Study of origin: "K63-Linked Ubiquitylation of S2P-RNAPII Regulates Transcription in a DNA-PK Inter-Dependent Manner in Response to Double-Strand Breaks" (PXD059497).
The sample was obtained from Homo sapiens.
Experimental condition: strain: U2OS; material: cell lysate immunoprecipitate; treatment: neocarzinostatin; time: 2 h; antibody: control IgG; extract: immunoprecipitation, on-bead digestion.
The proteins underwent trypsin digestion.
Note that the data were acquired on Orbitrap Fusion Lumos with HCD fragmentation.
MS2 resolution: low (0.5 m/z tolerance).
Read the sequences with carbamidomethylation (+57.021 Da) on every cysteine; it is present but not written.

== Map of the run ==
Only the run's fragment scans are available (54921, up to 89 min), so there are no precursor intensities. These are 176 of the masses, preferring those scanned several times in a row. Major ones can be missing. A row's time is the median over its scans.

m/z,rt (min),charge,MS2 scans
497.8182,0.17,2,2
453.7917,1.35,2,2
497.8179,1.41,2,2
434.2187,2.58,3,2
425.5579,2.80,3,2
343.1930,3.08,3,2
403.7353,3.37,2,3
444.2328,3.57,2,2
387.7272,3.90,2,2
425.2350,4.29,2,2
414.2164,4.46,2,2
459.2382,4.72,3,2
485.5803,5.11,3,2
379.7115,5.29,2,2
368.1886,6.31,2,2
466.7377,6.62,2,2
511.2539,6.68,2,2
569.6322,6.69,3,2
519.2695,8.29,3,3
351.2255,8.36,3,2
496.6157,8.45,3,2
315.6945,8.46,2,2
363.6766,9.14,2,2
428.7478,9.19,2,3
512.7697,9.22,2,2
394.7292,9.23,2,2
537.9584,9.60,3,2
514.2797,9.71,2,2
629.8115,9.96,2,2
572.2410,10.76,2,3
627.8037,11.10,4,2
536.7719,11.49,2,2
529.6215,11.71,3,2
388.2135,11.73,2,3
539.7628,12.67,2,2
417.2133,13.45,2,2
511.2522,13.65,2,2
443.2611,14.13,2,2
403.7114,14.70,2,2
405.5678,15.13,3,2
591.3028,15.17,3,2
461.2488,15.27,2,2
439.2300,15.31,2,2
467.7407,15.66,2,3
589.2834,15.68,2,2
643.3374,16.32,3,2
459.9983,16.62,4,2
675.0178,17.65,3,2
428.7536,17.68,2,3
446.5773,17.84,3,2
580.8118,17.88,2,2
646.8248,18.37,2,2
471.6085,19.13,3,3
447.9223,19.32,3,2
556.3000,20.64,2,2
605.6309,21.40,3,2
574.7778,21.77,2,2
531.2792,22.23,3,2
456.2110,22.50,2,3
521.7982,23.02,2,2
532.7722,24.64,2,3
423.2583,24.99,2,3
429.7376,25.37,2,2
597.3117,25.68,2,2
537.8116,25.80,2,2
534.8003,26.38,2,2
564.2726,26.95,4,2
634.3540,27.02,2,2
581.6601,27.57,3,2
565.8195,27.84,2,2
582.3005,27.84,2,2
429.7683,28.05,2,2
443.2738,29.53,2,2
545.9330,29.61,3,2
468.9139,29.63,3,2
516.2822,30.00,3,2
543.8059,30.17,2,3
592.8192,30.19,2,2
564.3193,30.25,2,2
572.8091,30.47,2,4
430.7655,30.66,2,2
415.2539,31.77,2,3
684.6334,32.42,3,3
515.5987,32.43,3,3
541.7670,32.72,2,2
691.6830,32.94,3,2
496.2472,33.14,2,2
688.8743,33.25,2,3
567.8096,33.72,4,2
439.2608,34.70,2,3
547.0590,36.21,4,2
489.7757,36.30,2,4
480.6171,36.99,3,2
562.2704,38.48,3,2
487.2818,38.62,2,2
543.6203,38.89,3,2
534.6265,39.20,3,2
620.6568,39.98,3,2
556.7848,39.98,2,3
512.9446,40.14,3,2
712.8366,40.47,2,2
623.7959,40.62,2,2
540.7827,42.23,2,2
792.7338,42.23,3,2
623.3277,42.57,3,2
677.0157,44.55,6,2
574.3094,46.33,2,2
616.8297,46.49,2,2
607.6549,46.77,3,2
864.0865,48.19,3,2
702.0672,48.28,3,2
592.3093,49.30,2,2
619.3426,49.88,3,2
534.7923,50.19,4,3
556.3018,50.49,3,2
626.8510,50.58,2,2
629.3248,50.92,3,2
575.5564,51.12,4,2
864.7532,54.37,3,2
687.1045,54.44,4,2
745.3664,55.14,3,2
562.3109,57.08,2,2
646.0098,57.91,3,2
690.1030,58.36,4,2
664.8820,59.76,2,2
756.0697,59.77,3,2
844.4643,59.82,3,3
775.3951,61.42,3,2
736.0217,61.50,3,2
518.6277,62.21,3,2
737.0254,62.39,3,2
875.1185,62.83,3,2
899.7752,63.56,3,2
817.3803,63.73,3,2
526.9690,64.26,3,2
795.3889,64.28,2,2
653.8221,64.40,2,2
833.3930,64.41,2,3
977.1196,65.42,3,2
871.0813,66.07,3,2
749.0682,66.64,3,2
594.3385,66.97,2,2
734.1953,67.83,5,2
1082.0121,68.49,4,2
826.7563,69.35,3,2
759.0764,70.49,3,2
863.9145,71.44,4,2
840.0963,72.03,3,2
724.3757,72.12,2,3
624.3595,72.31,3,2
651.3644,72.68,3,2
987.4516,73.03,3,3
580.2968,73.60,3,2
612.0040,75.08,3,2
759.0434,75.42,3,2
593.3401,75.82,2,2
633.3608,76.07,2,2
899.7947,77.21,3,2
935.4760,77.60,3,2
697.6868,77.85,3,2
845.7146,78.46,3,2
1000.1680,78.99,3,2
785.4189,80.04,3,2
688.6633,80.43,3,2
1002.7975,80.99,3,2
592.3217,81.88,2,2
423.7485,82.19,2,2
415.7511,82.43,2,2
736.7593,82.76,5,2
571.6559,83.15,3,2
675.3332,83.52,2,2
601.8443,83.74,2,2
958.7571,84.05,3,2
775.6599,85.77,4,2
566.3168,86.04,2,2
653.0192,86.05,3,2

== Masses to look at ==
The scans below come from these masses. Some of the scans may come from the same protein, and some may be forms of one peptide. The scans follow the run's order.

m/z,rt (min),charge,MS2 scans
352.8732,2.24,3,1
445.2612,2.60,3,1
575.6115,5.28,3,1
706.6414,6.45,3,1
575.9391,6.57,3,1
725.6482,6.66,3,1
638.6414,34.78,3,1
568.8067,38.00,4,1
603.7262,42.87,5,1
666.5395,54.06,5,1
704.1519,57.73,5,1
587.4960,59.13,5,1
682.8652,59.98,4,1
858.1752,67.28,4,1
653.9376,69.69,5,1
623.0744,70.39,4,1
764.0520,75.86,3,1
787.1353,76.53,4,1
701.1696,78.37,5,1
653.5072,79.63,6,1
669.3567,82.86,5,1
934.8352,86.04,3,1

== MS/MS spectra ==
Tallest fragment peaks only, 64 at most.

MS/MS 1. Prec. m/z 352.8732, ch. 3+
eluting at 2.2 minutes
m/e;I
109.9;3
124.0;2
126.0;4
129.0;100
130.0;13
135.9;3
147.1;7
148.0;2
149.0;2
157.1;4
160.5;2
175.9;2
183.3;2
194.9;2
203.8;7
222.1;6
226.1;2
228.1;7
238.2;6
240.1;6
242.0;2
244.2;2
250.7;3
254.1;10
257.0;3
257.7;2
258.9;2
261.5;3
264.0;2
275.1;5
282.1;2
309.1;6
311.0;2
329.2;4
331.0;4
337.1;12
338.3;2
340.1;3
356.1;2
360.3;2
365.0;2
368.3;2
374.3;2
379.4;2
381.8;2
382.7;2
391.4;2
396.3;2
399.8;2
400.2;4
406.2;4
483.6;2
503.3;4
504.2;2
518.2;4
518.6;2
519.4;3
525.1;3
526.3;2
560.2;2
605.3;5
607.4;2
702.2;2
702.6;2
Candidate: EKPPSSGVKK (confidence 0.90)
Annotation:
129.0: y1-H2O
147.1: y1
275.1: y2
337.1: b3-H2O
400.2: y8^2
518.2: y5
605.3: y6

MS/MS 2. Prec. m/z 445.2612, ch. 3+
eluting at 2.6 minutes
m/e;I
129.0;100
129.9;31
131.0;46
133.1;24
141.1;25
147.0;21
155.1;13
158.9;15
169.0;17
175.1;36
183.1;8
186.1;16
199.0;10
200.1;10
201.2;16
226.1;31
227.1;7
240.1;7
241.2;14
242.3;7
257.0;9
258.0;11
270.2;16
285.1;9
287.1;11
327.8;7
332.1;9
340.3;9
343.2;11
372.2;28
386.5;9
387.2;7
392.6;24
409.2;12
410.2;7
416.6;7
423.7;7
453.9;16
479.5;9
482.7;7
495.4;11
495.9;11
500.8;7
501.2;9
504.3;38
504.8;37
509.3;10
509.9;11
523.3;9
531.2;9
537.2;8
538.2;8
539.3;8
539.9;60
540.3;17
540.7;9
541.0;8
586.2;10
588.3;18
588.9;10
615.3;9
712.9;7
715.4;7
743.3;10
Candidate: KKDSILSGGSTLK (confidence 0.95)
Annotation:
129.0: b2^2 or y1-H2O
147.0: y1
240.1: b2-NH3
257.0: b2
343.2: b6^2 or y3-H2O
372.2: b3
539.3: y11^2

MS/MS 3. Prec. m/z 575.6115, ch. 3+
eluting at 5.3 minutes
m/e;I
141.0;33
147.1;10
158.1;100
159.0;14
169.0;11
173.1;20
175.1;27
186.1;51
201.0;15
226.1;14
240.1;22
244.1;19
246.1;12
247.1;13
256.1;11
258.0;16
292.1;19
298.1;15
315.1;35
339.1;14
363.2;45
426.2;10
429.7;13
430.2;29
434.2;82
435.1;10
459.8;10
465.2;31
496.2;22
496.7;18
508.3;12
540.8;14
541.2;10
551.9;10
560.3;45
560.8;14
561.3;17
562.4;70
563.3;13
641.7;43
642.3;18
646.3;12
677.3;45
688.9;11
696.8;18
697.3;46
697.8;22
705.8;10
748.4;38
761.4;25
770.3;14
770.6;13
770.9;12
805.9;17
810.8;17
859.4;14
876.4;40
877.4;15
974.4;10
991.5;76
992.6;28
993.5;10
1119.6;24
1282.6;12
Candidate: NAEQYKDQADKASTR (confidence 0.99)
Annotation:
158.1: a2
169.0: b2-NH3
175.1: y1
186.1: b2
298.1: b3-NH3
315.1: b3
363.2: y3
426.2: b4-NH3
429.7: y8-H2O^2
434.2: y4
435.1: y4 isotope
496.2: y9^2
560.3: y10^2
562.4: y5
563.3: y5 isotope
641.7: y11^2
646.3: b11^2
677.3: y6
705.8: y12^2
748.4: y7
761.4: y13-H2O^2
770.3: y13^2
805.9: y14^2
859.4: y8-NH3
876.4: y8
877.4: y8 isotope
974.4: y9-NH3
991.5: y9
992.6: y9 isotope
1119.6: y10
1282.6: y11

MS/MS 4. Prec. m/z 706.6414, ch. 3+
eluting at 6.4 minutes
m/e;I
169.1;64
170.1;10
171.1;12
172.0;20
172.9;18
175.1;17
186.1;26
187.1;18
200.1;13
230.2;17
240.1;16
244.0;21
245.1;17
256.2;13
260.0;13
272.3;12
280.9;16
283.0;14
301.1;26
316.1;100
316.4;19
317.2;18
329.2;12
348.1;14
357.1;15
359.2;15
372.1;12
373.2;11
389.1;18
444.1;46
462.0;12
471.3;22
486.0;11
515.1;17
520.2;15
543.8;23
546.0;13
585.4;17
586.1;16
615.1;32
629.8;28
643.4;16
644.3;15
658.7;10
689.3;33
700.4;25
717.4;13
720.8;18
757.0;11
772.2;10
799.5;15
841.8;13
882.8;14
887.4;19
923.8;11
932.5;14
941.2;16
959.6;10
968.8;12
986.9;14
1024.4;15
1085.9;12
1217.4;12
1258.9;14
Candidate: AGDGSDEEVDGKADGAEAKPAE (confidence 0.99)
Annotation:
244.0: b3
283.0: b4-H2O
301.1: b4
316.1: y3
444.1: y4
515.1: y5
543.8: y11^2
629.8: y13^2
772.2: y8
887.4: y9
1024.4: y21^2

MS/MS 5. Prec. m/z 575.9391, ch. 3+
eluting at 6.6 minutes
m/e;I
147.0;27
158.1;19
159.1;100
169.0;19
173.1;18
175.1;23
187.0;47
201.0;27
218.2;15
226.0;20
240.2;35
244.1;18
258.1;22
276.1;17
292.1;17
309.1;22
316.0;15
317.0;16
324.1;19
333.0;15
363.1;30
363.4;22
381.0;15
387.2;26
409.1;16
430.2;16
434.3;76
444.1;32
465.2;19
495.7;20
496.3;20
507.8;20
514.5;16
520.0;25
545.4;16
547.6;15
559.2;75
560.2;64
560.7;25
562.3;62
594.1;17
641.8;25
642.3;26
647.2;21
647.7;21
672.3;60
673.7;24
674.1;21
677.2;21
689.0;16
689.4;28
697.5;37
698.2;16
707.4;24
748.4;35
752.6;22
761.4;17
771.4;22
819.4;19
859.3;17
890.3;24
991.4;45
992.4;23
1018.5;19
Relative to scan 3, the neutral mass is about 0.98 Da heavier. Recurring here: that scan's y4, y5, y6, y7, y9, y9^2, y10^2 and y11^2.
Candidate: N(deam)AEQYKDQADKASTR (confidence 0.98)
Annotation:
158.1: y1-NH3
159.1: a2
169.0: b2-H2O
175.1: y1
187.0: b2
258.1: y2-H2O
276.1: y2
316.0: b3
363.1: y3
434.3: y4
444.1: b4
496.3: y9^2
560.7: y10^2
562.3: y5
641.8: y11^2
647.2: b11^2
677.2: y6
748.4: y7
991.4: y9
992.4: y9 isotope

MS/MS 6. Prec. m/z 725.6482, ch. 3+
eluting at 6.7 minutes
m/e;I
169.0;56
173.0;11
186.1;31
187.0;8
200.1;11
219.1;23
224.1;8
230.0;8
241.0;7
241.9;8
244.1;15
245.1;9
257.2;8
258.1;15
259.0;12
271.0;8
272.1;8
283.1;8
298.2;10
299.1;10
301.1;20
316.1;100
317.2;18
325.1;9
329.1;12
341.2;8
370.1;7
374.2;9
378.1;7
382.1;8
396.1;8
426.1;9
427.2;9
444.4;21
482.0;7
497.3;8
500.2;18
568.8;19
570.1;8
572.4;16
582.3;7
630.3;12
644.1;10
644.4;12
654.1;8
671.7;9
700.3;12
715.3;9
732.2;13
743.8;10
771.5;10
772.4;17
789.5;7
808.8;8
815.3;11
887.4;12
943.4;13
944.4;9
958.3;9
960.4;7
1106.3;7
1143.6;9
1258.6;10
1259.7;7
Against scan 4, the neutral mass is about 57.02 Da heavier. The peaks in common include scan 4's y3, y8 and y9. Moved by the same mass, divided by the ion's charge: scan 4's b3 to 301.1 (b4 here), y11^2 to 572.4 (y12^2 here).
Candidate: GAGDGSDEEVDGKADGAEAKPAE (confidence 0.99)
Annotation:
186.1: b3
219.1: y2
258.1: y5^2
283.1: b4-H2O
298.2: y3-H2O
301.1: b4
316.1: y3
382.1: y12^3
427.2: y4-NH3 or b6-H2O
444.4: y4 or y9^2
497.3: y5-H2O
572.4: y12^2
644.4: y6
715.3: y7
743.8: y15^2
772.4: y8
808.8: y16^2
887.4: y9
958.3: y10
1143.6: y12
1258.6: y13
1259.7: y13 isotope

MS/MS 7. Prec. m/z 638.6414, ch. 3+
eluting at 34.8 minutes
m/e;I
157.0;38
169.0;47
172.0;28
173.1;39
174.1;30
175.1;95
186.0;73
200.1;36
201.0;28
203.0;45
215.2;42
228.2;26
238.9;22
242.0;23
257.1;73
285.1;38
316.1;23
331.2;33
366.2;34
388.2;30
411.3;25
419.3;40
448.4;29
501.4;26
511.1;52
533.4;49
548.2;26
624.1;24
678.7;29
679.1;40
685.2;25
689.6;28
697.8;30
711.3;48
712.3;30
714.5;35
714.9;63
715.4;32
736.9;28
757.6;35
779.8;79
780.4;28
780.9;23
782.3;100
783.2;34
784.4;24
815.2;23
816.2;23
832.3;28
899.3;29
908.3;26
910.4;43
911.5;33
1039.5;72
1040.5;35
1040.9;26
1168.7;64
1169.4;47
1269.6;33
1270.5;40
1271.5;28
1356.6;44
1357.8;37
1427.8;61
Candidate: VGQAMASTEEKAYEIMR (confidence 0.99)
Annotation:
157.0: b2
175.1: y1
257.1: a3
285.1: b3
419.3: y3
548.2: y4
679.1: y11^2
711.3: y5
714.5: y12^2
779.8: y13^2
782.3: y6
783.2: y6 isotope
815.2: y14^2
908.3: y16^2
910.4: y7
1039.5: y8
1040.5: y8 isotope
1269.6: y10
1356.6: y11
1357.8: y11 isotope
1427.8: y12

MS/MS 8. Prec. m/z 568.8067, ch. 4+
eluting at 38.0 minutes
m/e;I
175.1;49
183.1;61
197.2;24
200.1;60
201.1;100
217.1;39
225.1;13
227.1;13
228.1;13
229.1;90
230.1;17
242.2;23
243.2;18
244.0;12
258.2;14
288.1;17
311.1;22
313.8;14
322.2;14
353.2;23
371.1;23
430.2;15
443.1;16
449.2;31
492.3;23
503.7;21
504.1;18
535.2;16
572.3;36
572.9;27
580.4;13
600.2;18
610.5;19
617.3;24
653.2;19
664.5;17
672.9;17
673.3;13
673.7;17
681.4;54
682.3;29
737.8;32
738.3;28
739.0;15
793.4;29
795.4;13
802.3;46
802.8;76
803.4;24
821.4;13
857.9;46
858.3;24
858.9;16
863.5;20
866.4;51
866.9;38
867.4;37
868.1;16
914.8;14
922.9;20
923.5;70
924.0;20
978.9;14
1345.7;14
Candidate: VEAQLQELQVKFNEGERVR (confidence 0.99)
Annotation:
175.1: y1
201.1: a2
229.1: b2
430.2: y3
503.7: y8^2
617.3: y10^2
681.4: y11^2
737.8: y12^2
802.8: y13^2
857.9: b15^2
866.4: y14^2
923.5: y15^2

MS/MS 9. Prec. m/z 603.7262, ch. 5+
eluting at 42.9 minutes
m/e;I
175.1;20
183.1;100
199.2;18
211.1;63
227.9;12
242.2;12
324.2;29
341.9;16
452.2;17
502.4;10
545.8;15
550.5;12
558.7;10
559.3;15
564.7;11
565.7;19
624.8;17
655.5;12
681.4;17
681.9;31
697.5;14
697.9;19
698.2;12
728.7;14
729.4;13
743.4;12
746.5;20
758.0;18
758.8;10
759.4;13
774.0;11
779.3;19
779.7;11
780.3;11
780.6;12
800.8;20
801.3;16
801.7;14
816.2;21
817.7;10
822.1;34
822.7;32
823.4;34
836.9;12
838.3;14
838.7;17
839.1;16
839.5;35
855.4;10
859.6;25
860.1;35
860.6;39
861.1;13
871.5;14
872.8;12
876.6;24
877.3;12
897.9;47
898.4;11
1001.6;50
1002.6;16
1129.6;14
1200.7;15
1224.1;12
Candidate: VKPLLQVSRQEEEM(ox)MAKEEELVKVR (confidence 0.60); or VKPLLQVSRQEEEMM(ox)AKEEELVKVR (confidence 0.35)
These differ only in where the modification sits.
Annotation under the best match:
175.1: y1
743.4: y6
746.5: y18^3
779.7: y19^3
801.3: b20^3
822.1: y20^3
839.1: b21^3
855.4: y7-NH3
860.1: y21^3 or y14-H2O^2
897.9: y22^3
1001.6: y8
1002.6: y8 isotope
1129.6: y9
1200.7: y10

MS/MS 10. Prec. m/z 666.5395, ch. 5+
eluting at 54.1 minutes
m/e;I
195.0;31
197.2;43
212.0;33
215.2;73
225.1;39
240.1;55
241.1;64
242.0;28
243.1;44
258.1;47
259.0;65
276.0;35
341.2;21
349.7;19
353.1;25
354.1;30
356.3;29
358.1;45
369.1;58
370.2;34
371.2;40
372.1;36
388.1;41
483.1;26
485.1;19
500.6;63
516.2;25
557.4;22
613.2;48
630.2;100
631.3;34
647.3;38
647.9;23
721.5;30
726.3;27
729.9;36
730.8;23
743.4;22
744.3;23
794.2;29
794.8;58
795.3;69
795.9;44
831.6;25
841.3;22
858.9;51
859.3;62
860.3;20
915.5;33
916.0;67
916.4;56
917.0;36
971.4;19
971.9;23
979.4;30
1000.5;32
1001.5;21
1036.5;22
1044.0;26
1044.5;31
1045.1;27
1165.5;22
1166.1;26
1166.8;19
Candidate: KMQQNIQELEEQLEEEESARQKLQLEK (confidence 0.99)
Annotation:
195.0: y3^2 or b3^2
276.0: y2
388.1: b3
500.6: b8^2
516.2: b4
557.4: b9^2 or y9^2
630.2: y5 or b5
726.3: b6-NH3
743.4: b6
794.8: y13^2
859.3: y14^2
916.0: y15^2
979.4: y16^2
1000.5: b16^2 or b8
1044.5: y17^2
1165.5: y19^2

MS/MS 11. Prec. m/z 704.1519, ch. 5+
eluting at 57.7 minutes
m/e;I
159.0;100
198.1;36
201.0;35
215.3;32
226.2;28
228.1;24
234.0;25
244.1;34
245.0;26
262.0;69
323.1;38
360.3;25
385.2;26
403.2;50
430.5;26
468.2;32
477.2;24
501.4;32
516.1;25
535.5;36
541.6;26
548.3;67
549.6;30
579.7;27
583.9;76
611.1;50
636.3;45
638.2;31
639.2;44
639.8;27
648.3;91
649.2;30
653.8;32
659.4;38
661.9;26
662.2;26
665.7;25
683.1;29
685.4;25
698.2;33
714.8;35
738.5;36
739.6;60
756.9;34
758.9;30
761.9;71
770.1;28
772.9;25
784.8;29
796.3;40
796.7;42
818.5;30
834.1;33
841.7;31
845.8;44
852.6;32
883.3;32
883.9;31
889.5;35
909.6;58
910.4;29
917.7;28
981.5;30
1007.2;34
Candidate: M(ox)NPPKFSKVEDMAELTCLNEASVLHNLKER (confidence 0.60); or MNPPKFSKVEDM(ox)AELTCLNEASVLHNLKER (confidence 0.25)
These differ only in where the modification sits.
Annotation under the best match:
234.0: a2
262.0: b2
659.4: y5
665.7: b17^3
796.3: y6
818.5: b7
909.6: y7
910.4: y7 isotope
917.7: b16^2

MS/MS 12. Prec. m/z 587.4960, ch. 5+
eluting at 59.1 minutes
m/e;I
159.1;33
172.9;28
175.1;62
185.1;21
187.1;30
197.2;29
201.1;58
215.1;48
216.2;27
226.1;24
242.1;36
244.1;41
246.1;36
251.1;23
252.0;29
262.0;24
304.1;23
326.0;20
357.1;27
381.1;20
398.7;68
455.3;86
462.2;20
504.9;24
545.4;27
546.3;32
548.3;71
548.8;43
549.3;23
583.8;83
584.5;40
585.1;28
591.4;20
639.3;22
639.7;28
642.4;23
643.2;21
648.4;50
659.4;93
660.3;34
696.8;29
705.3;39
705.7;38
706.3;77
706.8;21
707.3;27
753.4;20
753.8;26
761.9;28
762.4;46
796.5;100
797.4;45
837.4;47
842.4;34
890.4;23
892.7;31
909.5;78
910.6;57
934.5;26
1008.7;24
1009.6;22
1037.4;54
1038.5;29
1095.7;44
Candidate: FSKVEDMAELTCLNEASVLHNLKER (confidence 0.99)
Annotation:
175.1: y1
304.1: y2
398.7: y6^2
462.2: b4
504.9: y8^2
545.4: y4
548.3: y9^2
591.4: b5
642.4: y5-NH3
648.4: y11^2
659.4: y5
660.3: y5 isotope
705.3: y12^2
706.3: b6 or b12^2
762.4: y13^2
796.5: y6
797.4: y6 isotope
837.4: b7
842.4: y14^2
890.4: b8-H2O
892.7: y15^2
909.5: y7
910.6: y7 isotope
1008.7: y8
1037.4: b9
1038.5: b9 isotope
1095.7: y9

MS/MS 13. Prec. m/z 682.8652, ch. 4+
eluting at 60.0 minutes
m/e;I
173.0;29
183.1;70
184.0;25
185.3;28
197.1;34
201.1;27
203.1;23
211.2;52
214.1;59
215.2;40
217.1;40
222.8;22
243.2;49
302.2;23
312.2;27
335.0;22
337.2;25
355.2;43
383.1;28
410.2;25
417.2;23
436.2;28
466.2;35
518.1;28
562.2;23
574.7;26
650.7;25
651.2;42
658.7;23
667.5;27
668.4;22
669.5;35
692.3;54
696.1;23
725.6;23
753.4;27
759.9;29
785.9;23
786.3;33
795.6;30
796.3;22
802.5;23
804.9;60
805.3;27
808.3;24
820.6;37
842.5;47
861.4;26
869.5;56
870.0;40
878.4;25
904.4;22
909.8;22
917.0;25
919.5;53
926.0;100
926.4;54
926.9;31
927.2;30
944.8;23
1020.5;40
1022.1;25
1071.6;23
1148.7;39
Candidate: QLLQANPILEAFGNAKTVKNDNSSR (confidence 0.99)
Annotation:
214.1: a2
337.2: b3-H2O
355.2: b3
667.5: y12^2
692.3: y6
696.1: y13^2
804.9: y15^2
820.6: y7
869.5: y16^2
878.4: b8
917.0: y17-H2O^2
919.5: y8
926.0: y17^2
1020.5: y9
1022.1: y19-H2O^2
1148.7: y10

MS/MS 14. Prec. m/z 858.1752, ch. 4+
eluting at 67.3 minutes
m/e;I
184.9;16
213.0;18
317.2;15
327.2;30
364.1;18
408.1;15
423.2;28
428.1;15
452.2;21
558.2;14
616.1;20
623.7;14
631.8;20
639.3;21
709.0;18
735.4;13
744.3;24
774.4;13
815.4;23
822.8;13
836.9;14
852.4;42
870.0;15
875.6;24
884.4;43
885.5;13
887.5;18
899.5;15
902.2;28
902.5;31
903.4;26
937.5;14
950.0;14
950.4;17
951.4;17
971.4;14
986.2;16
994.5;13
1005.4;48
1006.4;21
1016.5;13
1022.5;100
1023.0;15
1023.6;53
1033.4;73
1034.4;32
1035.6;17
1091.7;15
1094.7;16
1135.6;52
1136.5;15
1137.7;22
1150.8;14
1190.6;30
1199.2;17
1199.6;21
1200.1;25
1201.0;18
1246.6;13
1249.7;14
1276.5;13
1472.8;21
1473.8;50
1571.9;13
Candidate: ERNTDQASMPDNTAAQKVSHLLGINVTDFTR (confidence 0.99)
Annotation:
423.2: y3
452.2: b8^2
623.7: b11^2
639.3: y5
744.3: b6
815.4: b7
852.4: y7
884.4: b8-H2O
885.5: b8-H2O isotope
902.5: b8
950.4: y17^2
1016.5: b9-NH3
1022.5: y9
1023.0: b19^2
1033.4: b9
1034.4: b9 isotope
1091.7: b20^2
1135.6: y10
1136.5: y10 isotope
1150.8: y21^2
1199.6: y22^2
1472.8: y13
1571.9: y14

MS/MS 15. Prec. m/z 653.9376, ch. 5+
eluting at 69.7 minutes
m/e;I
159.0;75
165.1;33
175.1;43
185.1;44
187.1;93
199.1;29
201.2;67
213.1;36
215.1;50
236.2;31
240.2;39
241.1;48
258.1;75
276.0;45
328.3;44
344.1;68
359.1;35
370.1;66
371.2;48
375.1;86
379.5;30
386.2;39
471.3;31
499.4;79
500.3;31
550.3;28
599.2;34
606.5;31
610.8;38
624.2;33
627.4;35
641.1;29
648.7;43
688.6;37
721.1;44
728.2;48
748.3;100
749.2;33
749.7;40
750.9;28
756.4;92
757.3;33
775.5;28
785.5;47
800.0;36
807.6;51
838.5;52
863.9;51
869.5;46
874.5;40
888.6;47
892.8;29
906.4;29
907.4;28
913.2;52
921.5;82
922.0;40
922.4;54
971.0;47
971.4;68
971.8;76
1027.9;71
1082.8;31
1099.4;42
Candidate: TRLQQELDDLLVDLDHQRQSACNLEKK (confidence 0.99)
Annotation:
258.1: b2
499.4: b4
500.3: b4 isotope
550.3: b9^2
627.4: b5
756.4: b6
757.3: b6 isotope
800.0: y20^3
807.6: y13^2
863.9: y14^2
869.5: b7
921.5: y15^2
971.4: y16^2
1027.9: y17^2
1099.4: b9

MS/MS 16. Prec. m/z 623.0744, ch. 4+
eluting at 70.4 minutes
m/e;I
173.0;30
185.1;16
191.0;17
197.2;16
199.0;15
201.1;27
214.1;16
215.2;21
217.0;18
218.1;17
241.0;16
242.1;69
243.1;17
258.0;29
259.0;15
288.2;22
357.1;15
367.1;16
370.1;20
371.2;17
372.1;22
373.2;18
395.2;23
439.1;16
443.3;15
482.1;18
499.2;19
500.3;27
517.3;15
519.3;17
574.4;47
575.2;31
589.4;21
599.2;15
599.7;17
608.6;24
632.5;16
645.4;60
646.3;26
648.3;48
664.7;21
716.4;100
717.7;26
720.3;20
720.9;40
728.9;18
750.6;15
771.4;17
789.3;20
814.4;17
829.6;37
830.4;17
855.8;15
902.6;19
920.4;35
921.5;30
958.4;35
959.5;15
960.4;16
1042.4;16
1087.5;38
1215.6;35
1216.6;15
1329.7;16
Candidate: LKSMEAEMIQLQEELAAAERAK (confidence 0.99)
Annotation:
201.1: y2-NH3
214.1: a2
242.1: b2
395.2: b7^2
443.3: b4-NH3
517.3: b9^2
574.4: y5
589.4: b5
608.6: y11^2
645.4: y6
646.3: y6 isotope
716.4: y7
728.9: y13^2
771.4: b7-H2O
789.3: b7
829.6: y8
830.4: y8 isotope
920.4: b8
958.4: y9 or b17^2
1087.5: y10
1215.6: y11
1216.6: y11 isotope

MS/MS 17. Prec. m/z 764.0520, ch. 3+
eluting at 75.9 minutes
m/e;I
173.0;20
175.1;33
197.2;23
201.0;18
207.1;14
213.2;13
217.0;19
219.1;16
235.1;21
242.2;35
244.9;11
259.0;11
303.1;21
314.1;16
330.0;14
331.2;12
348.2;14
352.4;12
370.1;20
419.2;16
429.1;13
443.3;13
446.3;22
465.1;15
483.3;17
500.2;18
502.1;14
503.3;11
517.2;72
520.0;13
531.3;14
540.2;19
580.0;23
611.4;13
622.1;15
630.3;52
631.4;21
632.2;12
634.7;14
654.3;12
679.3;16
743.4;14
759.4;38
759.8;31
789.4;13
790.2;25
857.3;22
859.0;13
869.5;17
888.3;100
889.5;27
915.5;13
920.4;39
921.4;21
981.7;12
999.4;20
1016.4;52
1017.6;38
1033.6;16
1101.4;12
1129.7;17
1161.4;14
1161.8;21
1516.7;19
Relative to scan 16, the neutral mass is about 199.13 Da lighter. Recurring here: that scan's b2, b7 and b8. Moved by the same mass: scan 16's y6 to 446.3 (y4 here), y7 to 517.2 (y5 here), y8 to 630.3 (y6 here), y10 to 888.3 (y8 here), y11 to 1016.4 (y9 here).
Candidate: LKSMEAEMIQLQEELAAAER (confidence 0.99)
Annotation:
175.1: y1
242.2: b2
429.1: y4-NH3
443.3: b4-NH3
446.3: y4
500.2: y5-NH3
517.2: y5
630.3: y6
631.4: y6 isotope
759.4: y7
789.4: b7
888.3: y8
889.5: y8 isotope
920.4: b8
921.4: b8 isotope
981.7: y17^2
999.4: y9-NH3
1016.4: y9
1017.6: y9 isotope
1033.6: b9
1129.7: y10
1161.4: b10

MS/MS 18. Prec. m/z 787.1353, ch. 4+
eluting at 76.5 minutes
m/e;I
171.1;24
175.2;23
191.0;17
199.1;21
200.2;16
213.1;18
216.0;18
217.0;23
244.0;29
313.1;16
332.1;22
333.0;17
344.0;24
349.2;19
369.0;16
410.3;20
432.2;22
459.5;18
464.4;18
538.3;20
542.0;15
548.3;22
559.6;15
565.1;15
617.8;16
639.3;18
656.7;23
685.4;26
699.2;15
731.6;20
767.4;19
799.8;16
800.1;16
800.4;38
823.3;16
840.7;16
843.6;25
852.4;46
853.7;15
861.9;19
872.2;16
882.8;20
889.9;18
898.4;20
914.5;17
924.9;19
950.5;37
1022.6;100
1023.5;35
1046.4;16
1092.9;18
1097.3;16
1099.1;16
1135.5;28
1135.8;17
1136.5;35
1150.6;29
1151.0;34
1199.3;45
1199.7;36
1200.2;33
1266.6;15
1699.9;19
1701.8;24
Candidate: N(deam)TDQASMPDNTAAQKVSHLLGINVTDFTR (confidence 0.30); or NTDQASMPDN(deam)TAAQKVSHLLGINVTDFTR (confidence 0.25); or NTDQASMPDNTAAQ(deam)KVSHLLGINVTDFTR (confidence 0.15); or NTDQ(deam)ASMPDNTAAQKVSHLLGINVTDFTR (confidence 0.10); or none of these (confidence 0.20)
These differ only in where the modification sits.
Annotation under the best match:
175.2: y1
199.1: b2-H2O
217.0: b2
332.1: b3
538.3: y4
639.3: y5
767.4: y21^3
799.8: y22^3
843.6: y23^3
852.4: y7
914.5: y16^2
950.5: y17^2
1022.6: y9
1023.5: y9 isotope
1135.5: y10
1151.0: y21^2
1199.3: y22^2
1699.9: y15

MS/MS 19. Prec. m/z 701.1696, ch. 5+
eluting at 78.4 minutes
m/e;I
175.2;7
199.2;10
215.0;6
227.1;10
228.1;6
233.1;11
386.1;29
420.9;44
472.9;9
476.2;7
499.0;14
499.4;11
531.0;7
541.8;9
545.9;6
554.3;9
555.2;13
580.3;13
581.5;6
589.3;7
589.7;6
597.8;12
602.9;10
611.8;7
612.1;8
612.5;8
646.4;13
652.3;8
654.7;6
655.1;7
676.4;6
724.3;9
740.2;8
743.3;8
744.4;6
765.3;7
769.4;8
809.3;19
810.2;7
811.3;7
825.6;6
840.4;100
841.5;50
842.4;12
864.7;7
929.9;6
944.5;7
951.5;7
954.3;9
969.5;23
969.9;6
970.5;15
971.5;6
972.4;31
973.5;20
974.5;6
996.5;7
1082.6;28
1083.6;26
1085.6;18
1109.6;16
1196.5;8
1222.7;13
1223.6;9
Candidate: TFHIFYYLLSGAGEHLKTDLLLEPYNKYR (confidence 0.99)
Annotation:
175.2: y1
386.1: b3
420.9: y6^2
499.4: b4
541.8: y8^2
580.3: y4
646.4: b5
743.3: y5
809.3: b6
810.2: b6 isotope
840.4: y6
841.5: y6 isotope
944.5: a7
951.5: y7-H2O
969.5: y7
972.4: b7
973.5: b7 isotope
1082.6: y8
1085.6: b8

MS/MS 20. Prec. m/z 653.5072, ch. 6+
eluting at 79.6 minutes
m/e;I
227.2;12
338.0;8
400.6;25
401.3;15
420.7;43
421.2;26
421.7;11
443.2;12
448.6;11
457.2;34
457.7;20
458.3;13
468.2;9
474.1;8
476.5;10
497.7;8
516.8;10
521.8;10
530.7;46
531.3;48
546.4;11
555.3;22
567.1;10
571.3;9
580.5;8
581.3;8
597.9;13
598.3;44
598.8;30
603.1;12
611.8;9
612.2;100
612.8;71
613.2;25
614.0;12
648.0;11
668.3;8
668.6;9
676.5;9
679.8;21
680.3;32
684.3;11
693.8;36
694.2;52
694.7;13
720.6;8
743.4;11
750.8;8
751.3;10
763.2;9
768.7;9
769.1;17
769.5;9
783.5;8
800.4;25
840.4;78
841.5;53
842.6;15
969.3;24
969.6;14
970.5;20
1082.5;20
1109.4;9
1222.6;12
Compared with scan 19, the neutral mass is about 414.19 Da heavier. Shared peaks include that scan's y4, y5, y6, y6^2, y7 and y8. Moved by the same mass: scan 19's b3 to 800.4 (b6 here).
Candidate: EERTFHIFYYLLSGAGEHLKTDLLLEPYNKYR (confidence 0.99)
Annotation:
338.0: y2
400.6: b6^2
420.7: y6^2
457.2: b7^2
530.7: b8^2
580.5: y4
598.3: y9^2
612.2: b9^2
694.2: b10^2
743.4: y5
750.8: b11^2
783.5: b6-NH3
800.4: b6
840.4: y6
841.5: y6 isotope
969.3: y7
1082.5: y8
1109.4: y19^2

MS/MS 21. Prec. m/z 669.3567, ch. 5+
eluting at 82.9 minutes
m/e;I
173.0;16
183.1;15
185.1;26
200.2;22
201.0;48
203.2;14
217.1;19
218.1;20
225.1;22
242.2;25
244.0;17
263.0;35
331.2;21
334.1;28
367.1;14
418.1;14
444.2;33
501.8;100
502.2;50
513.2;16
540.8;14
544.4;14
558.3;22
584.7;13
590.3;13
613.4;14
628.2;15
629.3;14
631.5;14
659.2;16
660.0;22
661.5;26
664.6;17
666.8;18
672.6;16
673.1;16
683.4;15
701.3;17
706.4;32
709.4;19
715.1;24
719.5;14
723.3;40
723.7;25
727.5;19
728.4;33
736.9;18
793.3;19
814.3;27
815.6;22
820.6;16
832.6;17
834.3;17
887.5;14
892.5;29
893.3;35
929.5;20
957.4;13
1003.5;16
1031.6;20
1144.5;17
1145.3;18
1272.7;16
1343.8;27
Candidate: RKLEGDSTDLSDQIAELQAQIAELKMQLAK (confidence 0.99)
Annotation:
218.1: y2
331.2: y3
444.2: b8^2
501.8: b9^2
558.3: b10^2
590.3: y5
672.6: y12^2
701.3: y6-NH3
723.3: b13^2
815.6: b15^2
887.5: b8
893.3: y16^2
1031.6: y9
1144.5: y10
1272.7: y11
1343.8: y12

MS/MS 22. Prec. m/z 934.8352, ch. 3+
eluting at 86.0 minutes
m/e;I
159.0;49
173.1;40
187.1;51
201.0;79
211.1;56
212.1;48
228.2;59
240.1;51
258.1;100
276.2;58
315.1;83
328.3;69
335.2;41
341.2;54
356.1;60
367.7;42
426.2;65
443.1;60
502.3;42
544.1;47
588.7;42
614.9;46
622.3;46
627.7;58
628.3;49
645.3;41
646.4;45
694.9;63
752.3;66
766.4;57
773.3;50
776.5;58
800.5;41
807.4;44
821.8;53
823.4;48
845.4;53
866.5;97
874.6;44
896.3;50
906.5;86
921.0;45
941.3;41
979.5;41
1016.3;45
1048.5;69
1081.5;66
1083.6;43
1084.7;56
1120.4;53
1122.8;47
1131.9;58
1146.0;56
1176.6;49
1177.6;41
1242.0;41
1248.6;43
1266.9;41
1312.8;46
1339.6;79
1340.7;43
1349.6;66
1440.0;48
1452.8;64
Candidate: FIRINFDVNGYIVGANIETYLLEK isolated at M+1 (confidence 0.90)
Annotation:
276.2: y2
502.3: y4
766.4: y6
776.5: b13^2
906.5: b7
1176.6: b10
1177.6: b10 isotope
1339.6: b11
1340.7: b11 isotope
1349.6: y12

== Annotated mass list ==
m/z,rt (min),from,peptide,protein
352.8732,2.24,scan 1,EKPPSSGVKK,-
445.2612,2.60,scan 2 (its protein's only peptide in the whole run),KKDSILSGGSTLK,RABGAP1 (rests on one peptide)
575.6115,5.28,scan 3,NAEQYKDQADKASTR,MYH9
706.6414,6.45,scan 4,AGDGSDEEVDGKADGAEAKPAE,MYH9
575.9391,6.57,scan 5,N(deam)AEQYKDQADKASTR,MYH9
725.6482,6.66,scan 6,GAGDGSDEEVDGKADGAEAKPAE,MYH9
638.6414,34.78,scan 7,VGQAMASTEEKAYEIMR,STT3A
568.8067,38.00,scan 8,VEAQLQELQVKFNEGERVR,MYH9
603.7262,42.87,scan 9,VKPLLQVSRQEEEM(ox)MAKEEELVKVR (site uncertain),MYH9
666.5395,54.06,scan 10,KMQQNIQELEEQLEEEESARQKLQLEK,MYH9
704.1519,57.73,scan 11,M(ox)NPPKFSKVEDMAELTCLNEASVLHNLKER (site uncertain),MYH9
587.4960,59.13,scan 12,FSKVEDMAELTCLNEASVLHNLKER,MYH9
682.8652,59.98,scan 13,QLLQANPILEAFGNAKTVKNDNSSR,MYH9 (or a close relative)
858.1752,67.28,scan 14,ERNTDQASMPDNTAAQKVSHLLGINVTDFTR,MYH9
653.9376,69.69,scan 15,TRLQQELDDLLVDLDHQRQSACNLEKK,MYH9
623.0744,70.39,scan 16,LKSMEAEMIQLQEELAAAERAK,MYH9
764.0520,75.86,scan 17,LKSMEAEMIQLQEELAAAER,MYH9
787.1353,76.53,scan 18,N(deam)TDQASMPDNTAAQKVSHLLGINVTDFTR (only a guess),"MYH9, if the peptide is right"
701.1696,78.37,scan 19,TFHIFYYLLSGAGEHLKTDLLLEPYNKYR,MYH9
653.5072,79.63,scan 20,EERTFHIFYYLLSGAGEHLKTDLLLEPYNKYR,MYH9
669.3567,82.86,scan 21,RKLEGDSTDLSDQIAELQAQIAELKMQLAK,MYH9
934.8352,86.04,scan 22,FIRINFDVNGYIVGANIETYLLEK isolated at M+1,MYH9

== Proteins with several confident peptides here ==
- Scans 3, 4, 5, 6, 8, 9, 10, 11, 12, 13, 14, 15, 16, 17, 19, 20, 21 and 22: 17 peptides of Myosin-9 (MYH9, P35579). These scans cover residues 75-104, 210-234, 238-261, 270-301, 357-387, 834-858, 940-966, 1051-1080, 1250-1268, 1416-1442, 1675-1696, 1857-1871 and 1938-1960 of its 1960 residues. 1 of the peptides could also come from a close relative. Scan 18 may belong here too.